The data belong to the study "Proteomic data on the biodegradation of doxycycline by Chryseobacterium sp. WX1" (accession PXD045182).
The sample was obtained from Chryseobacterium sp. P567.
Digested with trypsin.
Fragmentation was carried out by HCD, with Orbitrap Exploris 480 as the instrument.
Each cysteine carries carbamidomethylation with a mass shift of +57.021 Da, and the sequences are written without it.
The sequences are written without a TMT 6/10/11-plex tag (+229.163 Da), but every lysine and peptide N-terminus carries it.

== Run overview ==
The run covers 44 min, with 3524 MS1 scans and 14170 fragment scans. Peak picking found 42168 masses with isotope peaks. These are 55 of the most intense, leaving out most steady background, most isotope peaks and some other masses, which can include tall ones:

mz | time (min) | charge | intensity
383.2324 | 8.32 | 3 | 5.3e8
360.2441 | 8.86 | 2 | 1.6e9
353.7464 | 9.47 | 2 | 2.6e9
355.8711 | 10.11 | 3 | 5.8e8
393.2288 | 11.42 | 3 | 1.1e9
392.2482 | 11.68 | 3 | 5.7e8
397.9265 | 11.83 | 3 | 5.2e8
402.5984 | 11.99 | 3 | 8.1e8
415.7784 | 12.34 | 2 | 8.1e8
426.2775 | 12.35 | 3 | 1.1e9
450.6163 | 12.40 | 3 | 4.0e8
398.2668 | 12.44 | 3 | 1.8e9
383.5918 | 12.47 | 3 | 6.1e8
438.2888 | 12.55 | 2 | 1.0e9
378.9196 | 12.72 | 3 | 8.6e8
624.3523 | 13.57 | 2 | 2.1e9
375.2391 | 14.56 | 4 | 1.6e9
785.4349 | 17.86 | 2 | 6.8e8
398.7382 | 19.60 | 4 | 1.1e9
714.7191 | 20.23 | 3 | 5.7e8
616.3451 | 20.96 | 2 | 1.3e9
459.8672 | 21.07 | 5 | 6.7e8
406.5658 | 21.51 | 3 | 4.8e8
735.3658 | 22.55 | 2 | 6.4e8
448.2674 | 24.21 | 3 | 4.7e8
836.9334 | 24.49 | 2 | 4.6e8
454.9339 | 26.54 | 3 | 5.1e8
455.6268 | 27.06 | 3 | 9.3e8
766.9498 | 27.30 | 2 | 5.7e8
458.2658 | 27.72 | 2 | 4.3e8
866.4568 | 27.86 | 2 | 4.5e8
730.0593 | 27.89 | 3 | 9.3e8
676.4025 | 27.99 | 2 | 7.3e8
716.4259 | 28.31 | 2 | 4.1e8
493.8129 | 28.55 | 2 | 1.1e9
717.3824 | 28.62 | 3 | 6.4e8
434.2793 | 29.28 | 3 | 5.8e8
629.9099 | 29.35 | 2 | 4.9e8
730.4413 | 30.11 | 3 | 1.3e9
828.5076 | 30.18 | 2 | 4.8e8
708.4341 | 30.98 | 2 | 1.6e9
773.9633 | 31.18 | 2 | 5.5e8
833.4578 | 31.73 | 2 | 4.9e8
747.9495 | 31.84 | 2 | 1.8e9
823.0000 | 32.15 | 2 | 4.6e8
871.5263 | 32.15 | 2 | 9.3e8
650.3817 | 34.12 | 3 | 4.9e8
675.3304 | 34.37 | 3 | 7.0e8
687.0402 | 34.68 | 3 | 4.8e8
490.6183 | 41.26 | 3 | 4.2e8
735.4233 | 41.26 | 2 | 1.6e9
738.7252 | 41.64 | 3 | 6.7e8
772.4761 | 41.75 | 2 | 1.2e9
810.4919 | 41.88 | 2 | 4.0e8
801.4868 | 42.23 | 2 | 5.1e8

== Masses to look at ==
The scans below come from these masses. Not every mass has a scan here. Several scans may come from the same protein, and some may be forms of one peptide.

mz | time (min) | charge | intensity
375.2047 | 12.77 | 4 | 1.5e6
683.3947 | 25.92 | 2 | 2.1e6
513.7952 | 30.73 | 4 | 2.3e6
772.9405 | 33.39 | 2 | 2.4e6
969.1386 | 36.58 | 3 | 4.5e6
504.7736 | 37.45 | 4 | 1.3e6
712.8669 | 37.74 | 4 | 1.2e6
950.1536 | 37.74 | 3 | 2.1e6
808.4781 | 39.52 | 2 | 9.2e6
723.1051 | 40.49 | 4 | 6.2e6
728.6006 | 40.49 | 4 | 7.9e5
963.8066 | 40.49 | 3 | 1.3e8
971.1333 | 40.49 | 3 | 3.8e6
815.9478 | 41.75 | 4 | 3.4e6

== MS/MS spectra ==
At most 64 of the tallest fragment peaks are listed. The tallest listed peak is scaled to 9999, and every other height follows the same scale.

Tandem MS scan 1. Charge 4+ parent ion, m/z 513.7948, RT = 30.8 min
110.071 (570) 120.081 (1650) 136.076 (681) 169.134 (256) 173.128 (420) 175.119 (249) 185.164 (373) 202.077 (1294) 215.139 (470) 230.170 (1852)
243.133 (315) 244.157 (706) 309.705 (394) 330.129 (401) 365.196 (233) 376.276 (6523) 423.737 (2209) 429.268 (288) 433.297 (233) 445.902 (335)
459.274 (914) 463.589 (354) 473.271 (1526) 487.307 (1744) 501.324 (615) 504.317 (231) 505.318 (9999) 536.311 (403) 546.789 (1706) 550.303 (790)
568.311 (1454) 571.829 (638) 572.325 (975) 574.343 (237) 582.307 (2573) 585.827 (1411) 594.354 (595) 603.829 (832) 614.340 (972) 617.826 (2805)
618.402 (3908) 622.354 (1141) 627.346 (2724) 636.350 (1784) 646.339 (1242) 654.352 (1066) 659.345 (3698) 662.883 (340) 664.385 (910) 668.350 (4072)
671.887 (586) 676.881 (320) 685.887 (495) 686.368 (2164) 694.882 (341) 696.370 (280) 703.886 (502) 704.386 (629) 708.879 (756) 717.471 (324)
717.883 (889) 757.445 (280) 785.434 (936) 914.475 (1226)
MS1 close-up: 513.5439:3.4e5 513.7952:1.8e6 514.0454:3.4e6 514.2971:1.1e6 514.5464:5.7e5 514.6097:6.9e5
Likeliest peptide: FTRPDVM(ox)AATVIEK
ID confidence: almost certain
Protein: acetyl-CoA C-acyltransferase (AOB46_11045, A0A0N0ZWS6, Chryseobacterium indologenes)
Peak assignments:
110.071 (570) [n/a] 120.081 (1650) [F immonium] 136.076 (681) [n/a] 169.134 (256) [n/a] 173.128 (420) [n/a] 175.119 (249) [n/a] 185.164 (373) [n/a] 202.077 (1294) [n/a] 215.139 (470) [internal-IE-CO] 230.170 (1852) [whole tag]
243.133 (315) [internal-IE] 244.157 (706) [y2-H2O++] 309.705 (394) [y3++] 330.129 (401) [n/a] 365.196 (233) [n/a] 376.276 (6523) [y1+] 423.737 (2209) [b5++] 429.268 (288) [n/a] 433.297 (233) [n/a] 445.902 (335) [n/a]
459.274 (914) [n/a] 463.589 (354) [n/a] 473.271 (1526) [b6++] 487.307 (1744) [y2-H2O+] 501.324 (615) [n/a] 504.317 (231) [n/a] 505.318 (9999) [y2+] 536.311 (403) [n/a] 546.789 (1706) [b7++] 550.303 (790) [n/a]
568.311 (1454) [n/a] 571.829 (638) [n/a] 572.325 (975) [n/a] 574.343 (237) [n/a] 582.307 (2573) [b8++] 585.827 (1411) [n/a] 594.354 (595) [n/a] 603.829 (832) [n/a] 614.340 (972) [n/a] 617.826 (2805) [b9++]
618.402 (3908) [y3+] 622.354 (1141) [n/a] 627.346 (2724) [n/a] 636.350 (1784) [n/a] 646.339 (1242) [n/a] 654.352 (1066) [n/a] 659.345 (3698) [b10-H2O++] 662.883 (340) [n/a] 664.385 (910) [n/a] 668.350 (4072) [b10++]
671.887 (586) [n/a] 676.881 (320) [n/a] 685.887 (495) [n/a] 686.368 (2164) [n/a] 694.882 (341) [n/a] 696.370 (280) [n/a] 703.886 (502) [n/a] 704.386 (629) [n/a] 708.879 (756) [b11-H2O++] 717.471 (324) [y4+]
717.883 (889) [b11++] 757.445 (280) [n/a] 785.434 (936) [n/a] 914.475 (1226) [n/a]

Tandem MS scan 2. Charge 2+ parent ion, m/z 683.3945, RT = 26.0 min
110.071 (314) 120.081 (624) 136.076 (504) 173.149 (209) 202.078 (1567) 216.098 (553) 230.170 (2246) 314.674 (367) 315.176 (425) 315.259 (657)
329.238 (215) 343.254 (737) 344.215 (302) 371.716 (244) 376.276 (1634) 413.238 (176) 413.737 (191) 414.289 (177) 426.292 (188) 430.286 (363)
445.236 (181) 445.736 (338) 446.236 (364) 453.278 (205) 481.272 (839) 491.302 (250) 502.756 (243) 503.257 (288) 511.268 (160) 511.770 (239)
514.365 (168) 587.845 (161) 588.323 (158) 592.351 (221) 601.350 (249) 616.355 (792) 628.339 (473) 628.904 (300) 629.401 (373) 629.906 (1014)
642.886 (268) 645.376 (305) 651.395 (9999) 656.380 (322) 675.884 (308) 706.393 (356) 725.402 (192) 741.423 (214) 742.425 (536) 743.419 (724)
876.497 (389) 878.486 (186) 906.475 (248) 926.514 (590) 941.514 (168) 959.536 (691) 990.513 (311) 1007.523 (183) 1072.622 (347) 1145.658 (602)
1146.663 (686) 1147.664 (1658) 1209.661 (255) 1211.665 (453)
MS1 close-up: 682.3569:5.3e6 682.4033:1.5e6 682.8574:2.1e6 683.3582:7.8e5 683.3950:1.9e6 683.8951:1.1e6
Likeliest peptide: LM(ox)GLNTDK
ID confidence: highly likely
Protein: acetyl-CoA C-acyltransferase (AOB46_11045, A0A0N0ZWS6, Chryseobacterium indologenes)
Peak assignments:
110.071 (314) [n/a] 120.081 (624) [n/a] 136.076 (504) [n/a] 173.149 (209) [n/a] 202.078 (1567) [n/a] 216.098 (553) [n/a] 230.170 (2246) [whole tag] 314.674 (367) [n/a] 315.176 (425) [n/a] 315.259 (657) [a1+]
329.238 (215) [n/a] 343.254 (737) [b1+] 344.215 (302) [n/a] 371.716 (244) [n/a] 376.276 (1634) [y1+] 413.238 (176) [n/a] 413.737 (191) [n/a] 414.289 (177) [n/a] 426.292 (188) [b2-CH4SO+] 430.286 (363) [n/a]
445.236 (181) [n/a] 445.736 (338) [n/a] 446.236 (364) [n/a] 453.278 (205) [n/a] 481.272 (839) [n/a] 491.302 (250) [y2+] 502.756 (243) [n/a] 503.257 (288) [n/a] 511.268 (160) [n/a] 511.770 (239) [n/a]
514.365 (168) [n/a] 587.845 (161) [n/a] 588.323 (158) [n/a] 592.351 (221) [y3+] 601.350 (249) [n/a] 616.355 (792) [n/a] 628.339 (473) [n/a] 628.904 (300) [n/a] 629.401 (373) [n/a] 629.906 (1014) [n/a]
642.886 (268) [n/a] 645.376 (305) [n/a] 651.395 (9999) [p-CH4SO++] 656.380 (322) [n/a] 675.884 (308) [n/a] 706.393 (356) [y4+] 725.402 (192) [n/a] 741.423 (214) [n/a] 742.425 (536) [n/a] 743.419 (724) [n/a]
876.497 (389) [y6+] 878.486 (186) [n/a] 906.475 (248) [n/a] 926.514 (590) [b7-CH4SO+] 941.514 (168) [n/a] 959.536 (691) [y7-CH4SO+] 990.513 (311) [b7+] 1007.523 (183) [n/a] 1072.622 (347) [n/a] 1145.658 (602) [n/a]
1146.663 (686) [n/a] 1147.664 (1658) [n/a] 1209.661 (255) [n/a] 1211.665 (453) [n/a]

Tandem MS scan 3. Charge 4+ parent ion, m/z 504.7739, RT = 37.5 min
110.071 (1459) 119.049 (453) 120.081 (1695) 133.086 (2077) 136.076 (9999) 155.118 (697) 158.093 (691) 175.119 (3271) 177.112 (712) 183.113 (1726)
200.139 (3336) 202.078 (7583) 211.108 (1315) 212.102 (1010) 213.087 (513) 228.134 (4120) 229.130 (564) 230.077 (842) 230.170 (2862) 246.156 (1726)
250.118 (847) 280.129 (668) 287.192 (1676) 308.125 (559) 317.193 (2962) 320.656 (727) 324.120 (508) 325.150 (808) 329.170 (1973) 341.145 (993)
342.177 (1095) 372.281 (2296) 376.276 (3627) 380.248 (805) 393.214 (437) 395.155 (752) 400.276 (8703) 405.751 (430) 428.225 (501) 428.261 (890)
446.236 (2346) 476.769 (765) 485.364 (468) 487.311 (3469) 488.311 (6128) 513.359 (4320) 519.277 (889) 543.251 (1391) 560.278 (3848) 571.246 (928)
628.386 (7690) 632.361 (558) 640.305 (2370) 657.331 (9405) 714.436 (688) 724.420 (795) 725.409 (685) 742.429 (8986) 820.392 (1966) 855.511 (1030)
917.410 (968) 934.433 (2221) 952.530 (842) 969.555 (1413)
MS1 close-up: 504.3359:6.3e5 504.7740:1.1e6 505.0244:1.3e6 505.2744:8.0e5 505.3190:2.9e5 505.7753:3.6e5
Likeliest peptide: GILDNLNLNYPNEAAR
ID confidence: almost certain
Protein: Multifunctional fusion protein (fabZ, A0A411DJN2, Chryseobacterium indologenes)
Peak assignments:
110.071 (1459) [n/a] 119.049 (453) [n/a] 120.081 (1695) [n/a] 133.086 (2077) [n/a] 136.076 (9999) [Y immonium] 155.118 (697) [n/a] 158.093 (691) [y1-NH3+] 175.119 (3271) [y1+] 177.112 (712) [n/a] 183.113 (1726) [n/a]
200.139 (3336) [internal-NL-CO] 202.078 (7583) [n/a] 211.108 (1315) [n/a] 212.102 (1010) [internal-PN] 213.087 (513) [n/a] 228.134 (4120) [internal-NL] 229.130 (564) [y2-NH3+] 230.077 (842) [internal-DN] 230.170 (2862) [whole tag] 246.156 (1726) [y2+]
250.118 (847) [n/a] 280.129 (668) [n/a] 287.192 (1676) [b1+] 308.125 (559) [n/a] 317.193 (2962) [y3+] 320.656 (727) [y6-NH3++] 324.120 (508) [n/a] 325.150 (808) [n/a] 329.170 (1973) [y6++] 341.145 (993) [internal-PNE]
342.177 (1095) [internal-NLN] 372.281 (2296) [a2+] 376.276 (3627) [n/a] 380.248 (805) [n/a] 393.214 (437) [n/a] 395.155 (752) [n/a] 400.276 (8703) [b2+] 405.751 (430) [n/a] 428.225 (501) [y4-H2O+] 428.261 (890) [n/a]
446.236 (2346) [y4+] 476.769 (765) [n/a] 485.364 (468) [a3+] 487.311 (3469) [n/a] 488.311 (6128) [n/a] 513.359 (4320) [b3+] 519.277 (889) [n/a] 543.251 (1391) [y5-NH3+] 560.278 (3848) [y5+] 571.246 (928) [n/a]
628.386 (7690) [b4+] 632.361 (558) [n/a] 640.305 (2370) [y6-NH3+] 657.331 (9405) [y6+] 714.436 (688) [a5+] 724.420 (795) [b5-H2O+] 725.409 (685) [b5-NH3+] 742.429 (8986) [b5+] 820.392 (1966) [y7+] 855.511 (1030) [b6+]
917.410 (968) [y8-NH3+] 934.433 (2221) [y8+] 952.530 (842) [b7-NH3+] 969.555 (1413) [b7+]

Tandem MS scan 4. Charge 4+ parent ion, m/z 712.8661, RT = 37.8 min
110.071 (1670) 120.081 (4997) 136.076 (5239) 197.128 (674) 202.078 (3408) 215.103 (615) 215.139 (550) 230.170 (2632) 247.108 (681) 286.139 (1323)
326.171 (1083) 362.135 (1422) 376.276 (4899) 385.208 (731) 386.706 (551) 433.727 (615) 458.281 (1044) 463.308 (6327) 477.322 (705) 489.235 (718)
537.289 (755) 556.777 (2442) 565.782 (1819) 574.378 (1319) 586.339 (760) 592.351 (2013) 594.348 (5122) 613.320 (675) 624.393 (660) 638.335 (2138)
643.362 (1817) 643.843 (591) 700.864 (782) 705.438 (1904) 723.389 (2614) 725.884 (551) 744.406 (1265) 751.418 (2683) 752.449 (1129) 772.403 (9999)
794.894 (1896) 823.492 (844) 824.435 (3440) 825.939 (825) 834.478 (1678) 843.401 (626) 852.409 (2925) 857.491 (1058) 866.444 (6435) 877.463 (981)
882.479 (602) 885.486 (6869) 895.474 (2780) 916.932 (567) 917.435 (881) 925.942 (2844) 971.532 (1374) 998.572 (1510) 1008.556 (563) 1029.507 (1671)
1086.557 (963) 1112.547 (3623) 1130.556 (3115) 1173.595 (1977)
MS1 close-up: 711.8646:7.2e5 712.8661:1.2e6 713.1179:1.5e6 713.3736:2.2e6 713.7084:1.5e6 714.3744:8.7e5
Likeliest peptide: IDQGEIIFN(deam)GMNISDHEIESK
ID confidence: highly likely
Protein: ATP-binding cassette domain-containing protein (EU348_09960, A0A411DMH7, Chryseobacterium indologenes)
Peak assignments:
110.071 (1670) [H immonium] 120.081 (4997) [F immonium] 136.076 (5239) [n/a] 197.128 (674) [n/a] 202.078 (3408) [n/a] 215.103 (615) [n/a] 215.139 (550) [n/a] 230.170 (2632) [whole tag] 247.108 (681) [n/a] 286.139 (1323) [n/a]
326.171 (1083) [n/a] 362.135 (1422) [n/a] 376.276 (4899) [y1+] 385.208 (731) [n/a] 386.706 (551) [n/a] 433.727 (615) [n/a] 458.281 (1044) [b2+] 463.308 (6327) [y2+] 477.322 (705) [n/a] 489.235 (718) [n/a]
537.289 (755) [n/a] 556.777 (2442) [n/a] 565.782 (1819) [n/a] 574.378 (1319) [n/a] 586.339 (760) [b3+] 592.351 (2013) [y3+] 594.348 (5122) [n/a] 613.320 (675) [n/a] 624.393 (660) [n/a] 638.335 (2138) [n/a]
643.362 (1817) [b4+] 643.843 (591) [y9++] 700.864 (782) [y10++] 705.438 (1904) [y4+] 723.389 (2614) [n/a] 725.884 (551) [n/a] 744.406 (1265) [a5+] 751.418 (2683) [n/a] 752.449 (1129) [n/a] 772.403 (9999) [b5+]
794.894 (1896) [y12++] 823.492 (844) [n/a] 824.435 (3440) [n/a] 825.939 (825) [n/a] 834.478 (1678) [y5+] 843.401 (626) [y13-H2O++] 852.409 (2925) [y13++] 857.491 (1058) [a6+] 866.444 (6435) [n/a] 877.463 (981) [n/a]
882.479 (602) [n/a] 885.486 (6869) [b6+] 895.474 (2780) [n/a] 916.932 (567) [y14-H2O++] 917.435 (881) [y14-NH3++] 925.942 (2844) [y14++] 971.532 (1374) [y6+] 998.572 (1510) [b7+] 1008.556 (563) [n/a] 1029.507 (1671) [n/a]
1086.557 (963) [y7+] 1112.547 (3623) [n/a] 1130.556 (3115) [n/a] 1173.595 (1977) [y8+]

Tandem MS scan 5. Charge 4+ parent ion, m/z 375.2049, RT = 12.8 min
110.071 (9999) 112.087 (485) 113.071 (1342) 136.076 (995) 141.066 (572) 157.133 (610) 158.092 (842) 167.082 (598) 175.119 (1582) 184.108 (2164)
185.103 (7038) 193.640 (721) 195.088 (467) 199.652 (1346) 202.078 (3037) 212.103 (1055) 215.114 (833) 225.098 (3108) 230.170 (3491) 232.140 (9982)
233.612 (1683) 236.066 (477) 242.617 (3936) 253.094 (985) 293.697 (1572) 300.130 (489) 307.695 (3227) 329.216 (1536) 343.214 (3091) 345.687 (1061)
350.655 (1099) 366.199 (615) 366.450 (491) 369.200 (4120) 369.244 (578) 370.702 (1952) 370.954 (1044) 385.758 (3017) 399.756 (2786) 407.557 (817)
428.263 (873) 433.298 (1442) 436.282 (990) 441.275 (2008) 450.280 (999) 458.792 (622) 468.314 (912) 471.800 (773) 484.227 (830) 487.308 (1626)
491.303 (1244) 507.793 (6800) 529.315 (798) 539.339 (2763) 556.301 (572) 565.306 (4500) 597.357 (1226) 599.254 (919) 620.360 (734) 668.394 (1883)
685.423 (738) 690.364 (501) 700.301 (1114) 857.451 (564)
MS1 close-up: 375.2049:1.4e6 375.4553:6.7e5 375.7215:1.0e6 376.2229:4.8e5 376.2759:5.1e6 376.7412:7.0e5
Likeliest peptide: RVEALTDDHGR
ID confidence: almost certain
Protein: Carboxypeptidase regulatory-like domain-containing protein (EU348_18815, A0A411DU73, Chryseobacterium indologenes)
Peak assignments:
110.071 (9999) [H immonium] 112.087 (485) [R-NH3 immonium] 113.071 (1342) [n/a] 136.076 (995) [n/a] 141.066 (572) [n/a] 157.133 (610) [n/a] 158.092 (842) [y1-NH3+] 167.082 (598) [n/a] 175.119 (1582) [y1+] 184.108 (2164) [n/a]
185.103 (7038) [y3++] 193.640 (721) [b1++] 195.088 (467) [internal-HG] 199.652 (1346) [n/a] 202.078 (3037) [n/a] 212.103 (1055) [n/a] 215.114 (833) [y2-NH3+] 225.098 (3108) [internal-DH-CO] 230.170 (3491) [whole tag] 232.140 (9982) [y2+]
233.612 (1683) [y4-H2O++] 236.066 (477) [n/a] 242.617 (3936) [y4++] 253.094 (985) [internal-DH] 293.697 (1572) [n/a] 300.130 (489) [y5++] 307.695 (3227) [b3++] 329.216 (1536) [n/a] 343.214 (3091) [b4++] 345.687 (1061) [n/a]
350.655 (1099) [y6++] 366.199 (615) [n/a] 366.450 (491) [n/a] 369.200 (4120) [y3+] 369.244 (578) [n/a] 370.702 (1952) [p-H2O++++] 370.954 (1044) [p-H2O++++ isotope] 385.758 (3017) [n/a] 399.756 (2786) [b5++] 407.557 (817) [n/a]
428.263 (873) [n/a] 433.298 (1442) [n/a] 436.282 (990) [n/a] 441.275 (2008) [b6-H2O++] 450.280 (999) [b6++] 458.792 (622) [n/a] 468.314 (912) [b2-NH3+] 471.800 (773) [n/a] 484.227 (830) [y4+] 487.308 (1626) [n/a]
491.303 (1244) [n/a] 507.793 (6800) [b7++] 529.315 (798) [n/a] 539.339 (2763) [n/a] 556.301 (572) [b8-H2O++] 565.306 (4500) [b8++] 597.357 (1226) [b3-NH3+] 599.254 (919) [y5+] 620.360 (734) [n/a] 668.394 (1883) [b4-NH3+]
685.423 (738) [b4+] 690.364 (501) [n/a] 700.301 (1114) [y6+] 857.451 (564) [n/a]

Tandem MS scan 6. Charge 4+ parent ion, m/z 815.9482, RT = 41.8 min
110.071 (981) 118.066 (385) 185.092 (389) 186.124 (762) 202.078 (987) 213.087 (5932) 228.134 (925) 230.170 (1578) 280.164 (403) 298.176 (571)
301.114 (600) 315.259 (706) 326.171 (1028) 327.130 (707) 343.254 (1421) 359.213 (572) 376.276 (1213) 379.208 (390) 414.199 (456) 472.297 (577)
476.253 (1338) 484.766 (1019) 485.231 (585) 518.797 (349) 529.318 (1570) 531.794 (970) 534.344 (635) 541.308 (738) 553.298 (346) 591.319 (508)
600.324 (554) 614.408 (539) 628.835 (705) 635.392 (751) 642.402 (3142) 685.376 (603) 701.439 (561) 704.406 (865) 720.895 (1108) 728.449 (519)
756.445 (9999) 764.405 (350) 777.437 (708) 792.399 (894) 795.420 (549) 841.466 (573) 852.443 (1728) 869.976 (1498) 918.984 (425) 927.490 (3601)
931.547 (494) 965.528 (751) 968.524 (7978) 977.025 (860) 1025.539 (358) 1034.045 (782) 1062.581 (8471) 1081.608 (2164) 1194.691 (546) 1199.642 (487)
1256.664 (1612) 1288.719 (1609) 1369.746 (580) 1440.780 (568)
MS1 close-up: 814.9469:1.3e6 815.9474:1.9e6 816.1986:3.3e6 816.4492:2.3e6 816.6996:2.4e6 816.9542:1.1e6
Likeliest peptide: ELGLNPDILNVN(deam)GGAIALGHPLGCTGTK
ID confidence: highly likely
Protein: acetyl-CoA C-acyltransferase (AOB46_11045, A0A0N0ZWS6, Chryseobacterium indologenes)
Peak assignments:
110.071 (981) [H immonium] 118.066 (385) [n/a] 185.092 (389) [internal-PD-CO] 186.124 (762) [n/a] 202.078 (987) [n/a] 213.087 (5932) [internal-PD] 228.134 (925) [internal-LN] 230.170 (1578) [whole tag] 280.164 (403) [n/a] 298.176 (571) [n/a]
301.114 (600) [internal-N(deam)GGA] 315.259 (706) [n/a] 326.171 (1028) [internal-PDI] 327.130 (707) [internal-NPD] 343.254 (1421) [n/a] 359.213 (572) [b1+] 376.276 (1213) [y1+] 379.208 (390) [internal-ALGH] 414.199 (456) [n/a] 472.297 (577) [b2+]
476.253 (1338) [n/a] 484.766 (1019) [n/a] 485.231 (585) [n/a] 518.797 (349) [n/a] 529.318 (1570) [b3+] 531.794 (970) [y8++] 534.344 (635) [y3+] 541.308 (738) [n/a] 553.298 (346) [internal-PDILN] 591.319 (508) [y9-H2O++]
600.324 (554) [y9++] 614.408 (539) [a4+] 628.835 (705) [y10++] 635.392 (751) [y4+] 642.402 (3142) [b4+] 685.376 (603) [y11++] 701.439 (561) [n/a] 704.406 (865) [n/a] 720.895 (1108) [y12++] 728.449 (519) [a5+]
756.445 (9999) [b5+] 764.405 (350) [n/a] 777.437 (708) [y13++] 792.399 (894) [n/a] 795.420 (549) [y5+] 841.466 (573) [y15++] 852.443 (1728) [y6+] 869.976 (1498) [y16++] 918.984 (425) [y17-NH3++] 927.490 (3601) [y17++]
931.547 (494) [n/a] 965.528 (751) [y7+] 968.524 (7978) [b7+] 977.025 (860) [y18++] 1025.539 (358) [y19-NH3++] 1034.045 (782) [y19++] 1062.581 (8471) [y8+] 1081.608 (2164) [b8+] 1194.691 (546) [b9+] 1199.642 (487) [y9+]
1256.664 (1612) [y10+] 1288.719 (1609) [n/a] 1369.746 (580) [y11+] 1440.780 (568) [y12+]

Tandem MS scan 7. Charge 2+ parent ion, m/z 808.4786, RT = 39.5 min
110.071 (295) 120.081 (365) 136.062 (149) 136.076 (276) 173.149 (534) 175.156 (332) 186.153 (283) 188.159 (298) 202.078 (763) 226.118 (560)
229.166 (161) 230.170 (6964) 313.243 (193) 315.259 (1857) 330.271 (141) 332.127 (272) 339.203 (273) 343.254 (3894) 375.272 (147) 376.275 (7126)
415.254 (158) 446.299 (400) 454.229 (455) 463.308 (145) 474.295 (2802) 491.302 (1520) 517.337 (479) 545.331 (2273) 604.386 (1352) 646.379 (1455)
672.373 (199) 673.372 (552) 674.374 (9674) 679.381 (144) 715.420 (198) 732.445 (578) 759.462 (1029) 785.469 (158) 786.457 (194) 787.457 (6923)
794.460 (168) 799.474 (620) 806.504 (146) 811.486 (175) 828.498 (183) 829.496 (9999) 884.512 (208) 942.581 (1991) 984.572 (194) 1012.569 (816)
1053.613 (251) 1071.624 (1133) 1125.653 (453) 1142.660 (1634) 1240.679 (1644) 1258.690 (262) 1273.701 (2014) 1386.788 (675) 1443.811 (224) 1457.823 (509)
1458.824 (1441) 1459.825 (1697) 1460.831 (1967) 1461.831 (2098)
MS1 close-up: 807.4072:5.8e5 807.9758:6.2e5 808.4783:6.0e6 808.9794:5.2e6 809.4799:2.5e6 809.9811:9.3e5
Likeliest peptide: LMAELPQLDK
ID confidence: almost certain
Protein: acetyl-CoA C-acyltransferase (AOB46_11045, A0A0N0ZWS6, Chryseobacterium indologenes)
Peak assignments:
110.071 (295) [n/a] 120.081 (365) [n/a] 136.062 (149) [n/a] 136.076 (276) [n/a] 173.149 (534) [n/a] 175.156 (332) [n/a] 186.153 (283) [n/a] 188.159 (298) [n/a] 202.078 (763) [n/a] 226.118 (560) [internal-PQ]
229.166 (161) [n/a] 230.170 (6964) [whole tag] 313.243 (193) [n/a] 315.259 (1857) [a1+] 330.271 (141) [n/a] 332.127 (272) [internal-MAE] 339.203 (273) [internal-LPQ] 343.254 (3894) [b1+] 375.272 (147) [n/a] 376.275 (7126) [y1+]
415.254 (158) [y5++] 446.299 (400) [a2+] 454.229 (455) [internal-PQLD] 463.308 (145) [n/a] 474.295 (2802) [b2+] 491.302 (1520) [y2+] 517.337 (479) [a3+] 545.331 (2273) [b3+] 604.386 (1352) [y3+] 646.379 (1455) [a4+]
672.373 (199) [n/a] 673.372 (552) [n/a] 674.374 (9674) [b4+] 679.381 (144) [n/a] 715.420 (198) [y4-NH3+] 732.445 (578) [y4+] 759.462 (1029) [a5+] 785.469 (158) [n/a] 786.457 (194) [n/a] 787.457 (6923) [b5+]
794.460 (168) [n/a] 799.474 (620) [p-H2O++] 806.504 (146) [n/a] 811.486 (175) [y5-H2O+] 828.498 (183) [n/a] 829.496 (9999) [y5+] 884.512 (208) [b6+] 942.581 (1991) [y6+] 984.572 (194) [a7+] 1012.569 (816) [b7+]
1053.613 (251) [y7-H2O+] 1071.624 (1133) [y7+] 1125.653 (453) [b8+] 1142.660 (1634) [y8+] 1240.679 (1644) [b9+] 1258.690 (262) [n/a] 1273.701 (2014) [y9+] 1386.788 (675) [n/a] 1443.811 (224) [n/a] 1457.823 (509) [n/a]
1458.824 (1441) [n/a] 1459.825 (1697) [n/a] 1460.831 (1967) [n/a] 1461.831 (2098) [n/a]

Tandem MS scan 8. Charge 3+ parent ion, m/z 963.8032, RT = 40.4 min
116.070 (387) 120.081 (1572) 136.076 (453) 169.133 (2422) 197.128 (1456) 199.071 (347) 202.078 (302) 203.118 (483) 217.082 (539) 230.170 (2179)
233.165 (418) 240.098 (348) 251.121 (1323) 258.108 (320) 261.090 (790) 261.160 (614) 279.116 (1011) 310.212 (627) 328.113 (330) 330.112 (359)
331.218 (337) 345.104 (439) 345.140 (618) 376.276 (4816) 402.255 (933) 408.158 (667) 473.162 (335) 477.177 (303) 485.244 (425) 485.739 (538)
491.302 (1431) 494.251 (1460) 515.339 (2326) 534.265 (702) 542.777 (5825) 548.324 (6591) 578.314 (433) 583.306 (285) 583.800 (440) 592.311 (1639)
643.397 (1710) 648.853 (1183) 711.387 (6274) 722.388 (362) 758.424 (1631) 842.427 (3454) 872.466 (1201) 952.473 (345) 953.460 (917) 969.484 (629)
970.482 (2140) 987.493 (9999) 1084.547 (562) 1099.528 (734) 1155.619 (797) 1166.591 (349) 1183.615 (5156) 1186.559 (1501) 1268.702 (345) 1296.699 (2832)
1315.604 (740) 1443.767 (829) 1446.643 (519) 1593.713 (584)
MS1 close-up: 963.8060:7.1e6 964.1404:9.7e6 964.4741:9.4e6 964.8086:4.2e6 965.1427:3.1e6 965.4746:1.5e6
Likeliest peptide: TAIQDNDPVIFMESEQMYGDK
ID confidence: almost certain
Protein: Pyruvate dehydrogenase complex E1 component subunit beta (EG352_10805, A0AAD0YWH7, Chryseobacterium indologenes)
Peak assignments:
116.070 (387) [n/a] 120.081 (1572) [F immonium] 136.076 (453) [Y immonium] 169.133 (2422) [internal-PV-CO] 197.128 (1456) [internal-PV] 199.071 (347) [internal-ES-H2O] 202.078 (302) [n/a] 203.118 (483) [n/a] 217.082 (539) [internal-ES] 230.170 (2179) [whole tag]
233.165 (418) [internal-IF-CO] 240.098 (348) [internal-EQ-H2O] 251.121 (1323) [internal-FM-CO] 258.108 (320) [internal-EQ] 261.090 (790) [internal-ME] 261.160 (614) [internal-IF] 279.116 (1011) [internal-FM] 310.212 (627) [internal-PVI] 328.113 (330) [n/a] 330.112 (359) [n/a]
331.218 (337) [b1+] 345.104 (439) [internal-DND] 345.140 (618) [internal-SEQ] 376.276 (4816) [y1+] 402.255 (933) [b2+] 408.158 (667) [internal-FME] 473.162 (335) [internal-QDND] 477.177 (303) [n/a] 485.244 (425) [n/a] 485.739 (538) [n/a]
491.302 (1431) [y2+] 494.251 (1460) [n/a] 515.339 (2326) [b3+] 534.265 (702) [n/a] 542.777 (5825) [n/a] 548.324 (6591) [y3+] 578.314 (433) [n/a] 583.306 (285) [n/a] 583.800 (440) [n/a] 592.311 (1639) [n/a]
643.397 (1710) [b4+] 648.853 (1183) [n/a] 711.387 (6274) [y4+] 722.388 (362) [n/a] 758.424 (1631) [b5+] 842.427 (3454) [y5+] 872.466 (1201) [b6+] 952.473 (345) [y6-H2O+] 953.460 (917) [y6-NH3+] 969.484 (629) [b7-H2O+]
970.482 (2140) [y6+] 987.493 (9999) [b7+] 1084.547 (562) [b8+] 1099.528 (734) [y7+] 1155.619 (797) [a9+] 1166.591 (349) [b9-NH3+] 1183.615 (5156) [b9+] 1186.559 (1501) [y8+] 1268.702 (345) [a10+] 1296.699 (2832) [b10+]
1315.604 (740) [y9+] 1443.767 (829) [b11+] 1446.643 (519) [y10+] 1593.713 (584) [y11+]

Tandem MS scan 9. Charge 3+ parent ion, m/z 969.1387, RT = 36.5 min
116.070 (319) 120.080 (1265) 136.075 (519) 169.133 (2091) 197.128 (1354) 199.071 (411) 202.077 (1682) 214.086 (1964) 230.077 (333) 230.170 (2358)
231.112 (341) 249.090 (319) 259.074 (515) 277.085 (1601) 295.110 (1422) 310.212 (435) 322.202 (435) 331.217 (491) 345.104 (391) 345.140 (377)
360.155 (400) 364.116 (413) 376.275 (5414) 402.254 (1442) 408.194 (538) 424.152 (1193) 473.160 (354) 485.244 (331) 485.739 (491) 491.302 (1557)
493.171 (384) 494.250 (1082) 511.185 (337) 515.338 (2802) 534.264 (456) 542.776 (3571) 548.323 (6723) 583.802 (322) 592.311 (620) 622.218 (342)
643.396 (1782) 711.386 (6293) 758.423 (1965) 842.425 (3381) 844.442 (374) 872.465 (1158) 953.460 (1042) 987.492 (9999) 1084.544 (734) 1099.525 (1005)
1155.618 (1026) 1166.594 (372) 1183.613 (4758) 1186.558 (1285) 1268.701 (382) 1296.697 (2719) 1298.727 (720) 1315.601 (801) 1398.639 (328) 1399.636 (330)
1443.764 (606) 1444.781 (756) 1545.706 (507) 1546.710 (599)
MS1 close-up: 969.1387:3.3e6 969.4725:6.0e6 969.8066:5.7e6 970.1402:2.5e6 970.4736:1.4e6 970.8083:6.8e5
Compared with scan 8, the neutral mass is about 16.01 Da heavier. Shared peaks include scan 8's y1+, y2+, y3+, y4+, y5+, y7+, y8+ and y9+.
Likeliest peptide: TAIQDNDPVIFM(ox)ESEQMYGDK
ID confidence: almost certain
Protein: Pyruvate dehydrogenase complex E1 component subunit beta (EG352_10805, A0AAD0YWH7, Chryseobacterium indologenes)
Peak assignments:
116.070 (319) [n/a] 120.080 (1265) [F immonium] 136.075 (519) [Y immonium] 169.133 (2091) [internal-PV-CO] 197.128 (1354) [internal-PV] 199.071 (411) [n/a] 202.077 (1682) [n/a] 214.086 (1964) [n/a] 230.077 (333) [internal-DN] 230.170 (2358) [whole tag]
231.112 (341) [n/a] 249.090 (319) [internal-M(ox)E-CO] 259.074 (515) [internal-M(ox)E-H2O] 277.085 (1601) [internal-M(ox)E] 295.110 (1422) [internal-FM(ox)] 310.212 (435) [internal-PVI] 322.202 (435) [n/a] 331.217 (491) [b1+] 345.104 (391) [internal-DND] 345.140 (377) [internal-SEQ]
360.155 (400) [n/a] 364.116 (413) [internal-M(ox)ES] 376.275 (5414) [y1+] 402.254 (1442) [b2+] 408.194 (538) [internal-IFM(ox)] 424.152 (1193) [internal-FM(ox)E] 473.160 (354) [internal-QDND] 485.244 (331) [n/a] 485.739 (491) [n/a] 491.302 (1557) [y2+]
493.171 (384) [n/a] 494.250 (1082) [n/a] 511.185 (337) [internal-FM(ox)ES] 515.338 (2802) [b3+] 534.264 (456) [n/a] 542.776 (3571) [n/a] 548.323 (6723) [y3+] 583.802 (322) [n/a] 592.311 (620) [n/a] 622.218 (342) [n/a]
643.396 (1782) [b4+] 711.386 (6293) [y4+] 758.423 (1965) [b5+] 842.425 (3381) [y5+] 844.442 (374) [n/a] 872.465 (1158) [b6+] 953.460 (1042) [y6-NH3+] 987.492 (9999) [b7+] 1084.544 (734) [b8+] 1099.525 (1005) [y7+]
1155.618 (1026) [a9+] 1166.594 (372) [b9-NH3+] 1183.613 (4758) [b9+] 1186.558 (1285) [y8+] 1268.701 (382) [a10+] 1296.697 (2719) [b10+] 1298.727 (720) [n/a] 1315.601 (801) [y9+] 1398.639 (328) [y10-CH4SO+] 1399.636 (330) [y10-CH4SO+ isotope]
1443.764 (606) [b11+] 1444.781 (756) [n/a] 1545.706 (507) [y11-CH4SO+] 1546.710 (599) [y11-CH4SO+ isotope]

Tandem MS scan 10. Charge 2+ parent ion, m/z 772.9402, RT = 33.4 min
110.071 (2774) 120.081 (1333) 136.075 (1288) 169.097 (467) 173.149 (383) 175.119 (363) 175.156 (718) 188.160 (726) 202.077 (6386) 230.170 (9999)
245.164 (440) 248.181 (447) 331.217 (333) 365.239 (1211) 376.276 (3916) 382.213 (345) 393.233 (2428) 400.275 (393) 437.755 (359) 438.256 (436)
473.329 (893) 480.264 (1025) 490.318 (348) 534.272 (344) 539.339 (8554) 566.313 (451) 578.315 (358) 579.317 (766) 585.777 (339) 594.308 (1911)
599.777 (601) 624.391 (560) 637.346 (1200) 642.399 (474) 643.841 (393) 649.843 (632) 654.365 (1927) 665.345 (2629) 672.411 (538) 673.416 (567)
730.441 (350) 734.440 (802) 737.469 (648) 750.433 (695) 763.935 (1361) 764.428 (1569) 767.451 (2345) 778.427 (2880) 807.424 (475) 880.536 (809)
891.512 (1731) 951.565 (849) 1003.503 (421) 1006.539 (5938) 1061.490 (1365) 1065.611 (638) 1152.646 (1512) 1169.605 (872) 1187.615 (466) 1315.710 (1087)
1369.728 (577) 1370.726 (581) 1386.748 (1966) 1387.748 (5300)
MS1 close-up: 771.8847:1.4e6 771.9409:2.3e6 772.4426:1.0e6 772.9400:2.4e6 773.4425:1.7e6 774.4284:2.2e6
Likeliest peptide: YSNALLDYK
ID confidence: almost certain
Protein: TolC family protein (EU348_15825, A0A411DQF6, Chryseobacterium indologenes)
Peak assignments:
110.071 (2774) [n/a] 120.081 (1333) [n/a] 136.075 (1288) [Y immonium] 169.097 (467) [n/a] 173.149 (383) [n/a] 175.119 (363) [n/a] 175.156 (718) [n/a] 188.160 (726) [n/a] 202.077 (6386) [n/a] 230.170 (9999) [whole tag]
245.164 (440) [n/a] 248.181 (447) [n/a] 331.217 (333) [n/a] 365.239 (1211) [a1+] 376.276 (3916) [y1+] 382.213 (345) [n/a] 393.233 (2428) [b1+] 400.275 (393) [n/a] 437.755 (359) [n/a] 438.256 (436) [n/a]
473.329 (893) [n/a] 480.264 (1025) [b2+] 490.318 (348) [n/a] 534.272 (344) [n/a] 539.339 (8554) [y2+] 566.313 (451) [a3+] 578.315 (358) [n/a] 579.317 (766) [n/a] 585.777 (339) [n/a] 594.308 (1911) [b3+]
599.777 (601) [n/a] 624.391 (560) [n/a] 637.346 (1200) [a4+] 642.399 (474) [n/a] 643.841 (393) [n/a] 649.843 (632) [n/a] 654.365 (1927) [y3+] 665.345 (2629) [b4+] 672.411 (538) [n/a] 673.416 (567) [n/a]
730.441 (350) [n/a] 734.440 (802) [n/a] 737.469 (648) [n/a] 750.433 (695) [a5+] 763.935 (1361) [p-H2O++] 764.428 (1569) [p-NH3++] 767.451 (2345) [y4+] 778.427 (2880) [b5+] 807.424 (475) [n/a] 880.536 (809) [y5+]
891.512 (1731) [b6+] 951.565 (849) [y6+] 1003.503 (421) [n/a] 1006.539 (5938) [b7+] 1061.490 (1365) [n/a] 1065.611 (638) [y7+] 1152.646 (1512) [y8+] 1169.605 (872) [b8+] 1187.615 (466) [n/a] 1315.710 (1087) [n/a]
1369.728 (577) [n/a] 1370.726 (581) [n/a] 1386.748 (1966) [n/a] 1387.748 (5300) [n/a]

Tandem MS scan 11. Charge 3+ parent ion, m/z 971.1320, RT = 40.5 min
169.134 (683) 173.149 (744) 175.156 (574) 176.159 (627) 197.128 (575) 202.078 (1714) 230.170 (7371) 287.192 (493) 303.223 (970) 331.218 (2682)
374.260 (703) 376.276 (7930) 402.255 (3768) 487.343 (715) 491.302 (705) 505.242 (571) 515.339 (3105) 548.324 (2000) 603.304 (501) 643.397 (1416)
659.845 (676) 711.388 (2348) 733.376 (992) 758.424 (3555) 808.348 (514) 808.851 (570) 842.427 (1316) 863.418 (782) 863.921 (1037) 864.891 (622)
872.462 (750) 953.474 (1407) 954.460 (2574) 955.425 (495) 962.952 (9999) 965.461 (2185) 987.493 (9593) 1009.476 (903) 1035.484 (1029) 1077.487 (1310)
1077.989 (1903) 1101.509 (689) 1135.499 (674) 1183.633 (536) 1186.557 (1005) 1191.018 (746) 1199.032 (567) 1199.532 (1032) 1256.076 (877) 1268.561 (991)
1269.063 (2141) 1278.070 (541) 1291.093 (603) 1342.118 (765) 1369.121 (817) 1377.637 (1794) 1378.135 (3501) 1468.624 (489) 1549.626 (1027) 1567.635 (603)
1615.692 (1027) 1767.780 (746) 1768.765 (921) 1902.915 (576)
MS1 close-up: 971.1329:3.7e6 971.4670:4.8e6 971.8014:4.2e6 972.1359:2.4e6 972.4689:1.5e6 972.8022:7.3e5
Relative to scan 8, this peptide measures about 21.99 Da heavier. The peaks in common include that scan's b6+, b7+, y1+, y2+, y3+, y4+, y5+ and y8+. Moved by the same mass: that scan's y10+ to 1468.624, y11+ to 1615.692.
Likeliest peptide: TAIQDNDPVIFMESEQMYGDK, carrying a sodium ion in place of a proton (+21.982 Da) at an undetermined site
ID confidence: highly likely
Protein: Pyruvate dehydrogenase complex E1 component subunit beta (EG352_10805, A0AAD0YWH7, Chryseobacterium indologenes)
Peak assignments:
169.134 (683) [internal-PV-CO] 173.149 (744) [n/a] 175.156 (574) [n/a] 176.159 (627) [n/a] 197.128 (575) [internal-PV] 202.078 (1714) [n/a] 230.170 (7371) [whole tag] 287.192 (493) [n/a] 303.223 (970) [a1+] 331.218 (2682) [b1+]
374.260 (703) [a2+] 376.276 (7930) [y1+] 402.255 (3768) [b2+] 487.343 (715) [a3+] 491.302 (705) [y2+] 505.242 (571) [n/a] 515.339 (3105) [b3+] 548.324 (2000) [y3+] 603.304 (501) [n/a] 643.397 (1416) [b4+]
659.845 (676) [n/a] 711.388 (2348) [y4+] 733.376 (992) [n/a] 758.424 (3555) [b5+] 808.348 (514) [y11++] 808.851 (570) [y11++ isotope] 842.427 (1316) [y5+] 863.418 (782) [n/a] 863.921 (1037) [n/a] 864.891 (622) [y12++]
872.462 (750) [b6+] 953.474 (1407) [n/a] 954.460 (2574) [n/a] 955.425 (495) [n/a] 962.952 (9999) [y14++] 965.461 (2185) [p-NH3+++] 987.493 (9593) [b7+] 1009.476 (903) [n/a] 1035.484 (1029) [n/a] 1077.487 (1310) [y16++]
1077.989 (1903) [y16++ isotope] 1101.509 (689) [n/a] 1135.499 (674) [n/a] 1183.633 (536) [n/a] 1186.557 (1005) [y8+] 1191.018 (746) [n/a] 1199.032 (567) [y18++] 1199.532 (1032) [y18++ isotope] 1256.076 (877) [n/a] 1268.561 (991) [n/a]
1269.063 (2141) [n/a] 1278.070 (541) [n/a] 1291.093 (603) [y20++] 1342.118 (765) [n/a] 1369.121 (817) [n/a] 1377.637 (1794) [n/a] 1378.135 (3501) [n/a] 1468.624 (489) [y10+] 1549.626 (1027) [n/a] 1567.635 (603) [n/a]
1615.692 (1027) [y11+] 1767.780 (746) [n/a] 1768.765 (921) [n/a] 1902.915 (576) [n/a]

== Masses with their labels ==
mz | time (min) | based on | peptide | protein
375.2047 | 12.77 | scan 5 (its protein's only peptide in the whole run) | RVEALTDDHGR | Carboxypeptidase regulatory-like domain-containing protein (A0A411DU73) (rests on one peptide)
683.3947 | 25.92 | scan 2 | LM(ox)GLNTDK | acetyl-CoA C-acyltransferase (A0A0N0ZWS6)
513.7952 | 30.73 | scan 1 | FTRPDVM(ox)AATVIEK | acetyl-CoA C-acyltransferase (A0A0N0ZWS6)
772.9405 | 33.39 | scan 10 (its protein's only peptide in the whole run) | YSNALLDYK | TolC family protein (A0A411DQF6) (rests on one peptide)
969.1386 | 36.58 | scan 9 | TAIQDNDPVIFM(ox)ESEQMYGDK | Pyruvate dehydrogenase complex E1 component subunit beta (A0AAD0YWH7)
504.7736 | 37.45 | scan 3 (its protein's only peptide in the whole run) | GILDNLNLNYPNEAAR | fabZ (rests on one peptide)
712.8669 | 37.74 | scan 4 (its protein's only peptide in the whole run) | IDQGEIIFN(deam)GMNISDHEIESK | ATP-binding cassette domain-containing protein (A0A411DMH7) (rests on one peptide)
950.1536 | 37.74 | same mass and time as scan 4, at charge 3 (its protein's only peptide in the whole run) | IDQGEIIFN(deam)GMNISDHEIESK | ATP-binding cassette domain-containing protein (A0A411DMH7) (rests on one peptide)
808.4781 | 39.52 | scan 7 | LMAELPQLDK | acetyl-CoA C-acyltransferase (A0A0N0ZWS6)
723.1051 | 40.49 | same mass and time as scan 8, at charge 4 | TAIQDNDPVIFMESEQMYGDK | Pyruvate dehydrogenase complex E1 component subunit beta (A0AAD0YWH7)
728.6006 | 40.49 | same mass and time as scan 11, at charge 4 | TAIQDNDPVIFMESEQMYGDK with a sodium ion in place of a proton (+21.982 Da) (unlocalised) | Pyruvate dehydrogenase complex E1 component subunit beta (A0AAD0YWH7)
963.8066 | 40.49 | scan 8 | TAIQDNDPVIFMESEQMYGDK | Pyruvate dehydrogenase complex E1 component subunit beta (A0AAD0YWH7)
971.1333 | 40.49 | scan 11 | TAIQDNDPVIFMESEQMYGDK + a sodium ion in place of a proton (+21.982 Da) (site open) | Pyruvate dehydrogenase complex E1 component subunit beta (A0AAD0YWH7)
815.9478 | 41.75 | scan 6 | ELGLNPDILNVN(deam)GGAIALGHPLGCTGTK | acetyl-CoA C-acyltransferase (A0A0N0ZWS6)

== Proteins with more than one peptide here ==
- Scans 1, 2, 6 and 7: 4 peptides of acetyl-CoA C-acyltransferase (AOB46_11045, A0A0N0ZWS6, Chryseobacterium indologenes). These scans cover residues 24-47, 74-81 and 329-356 of its 392 residues.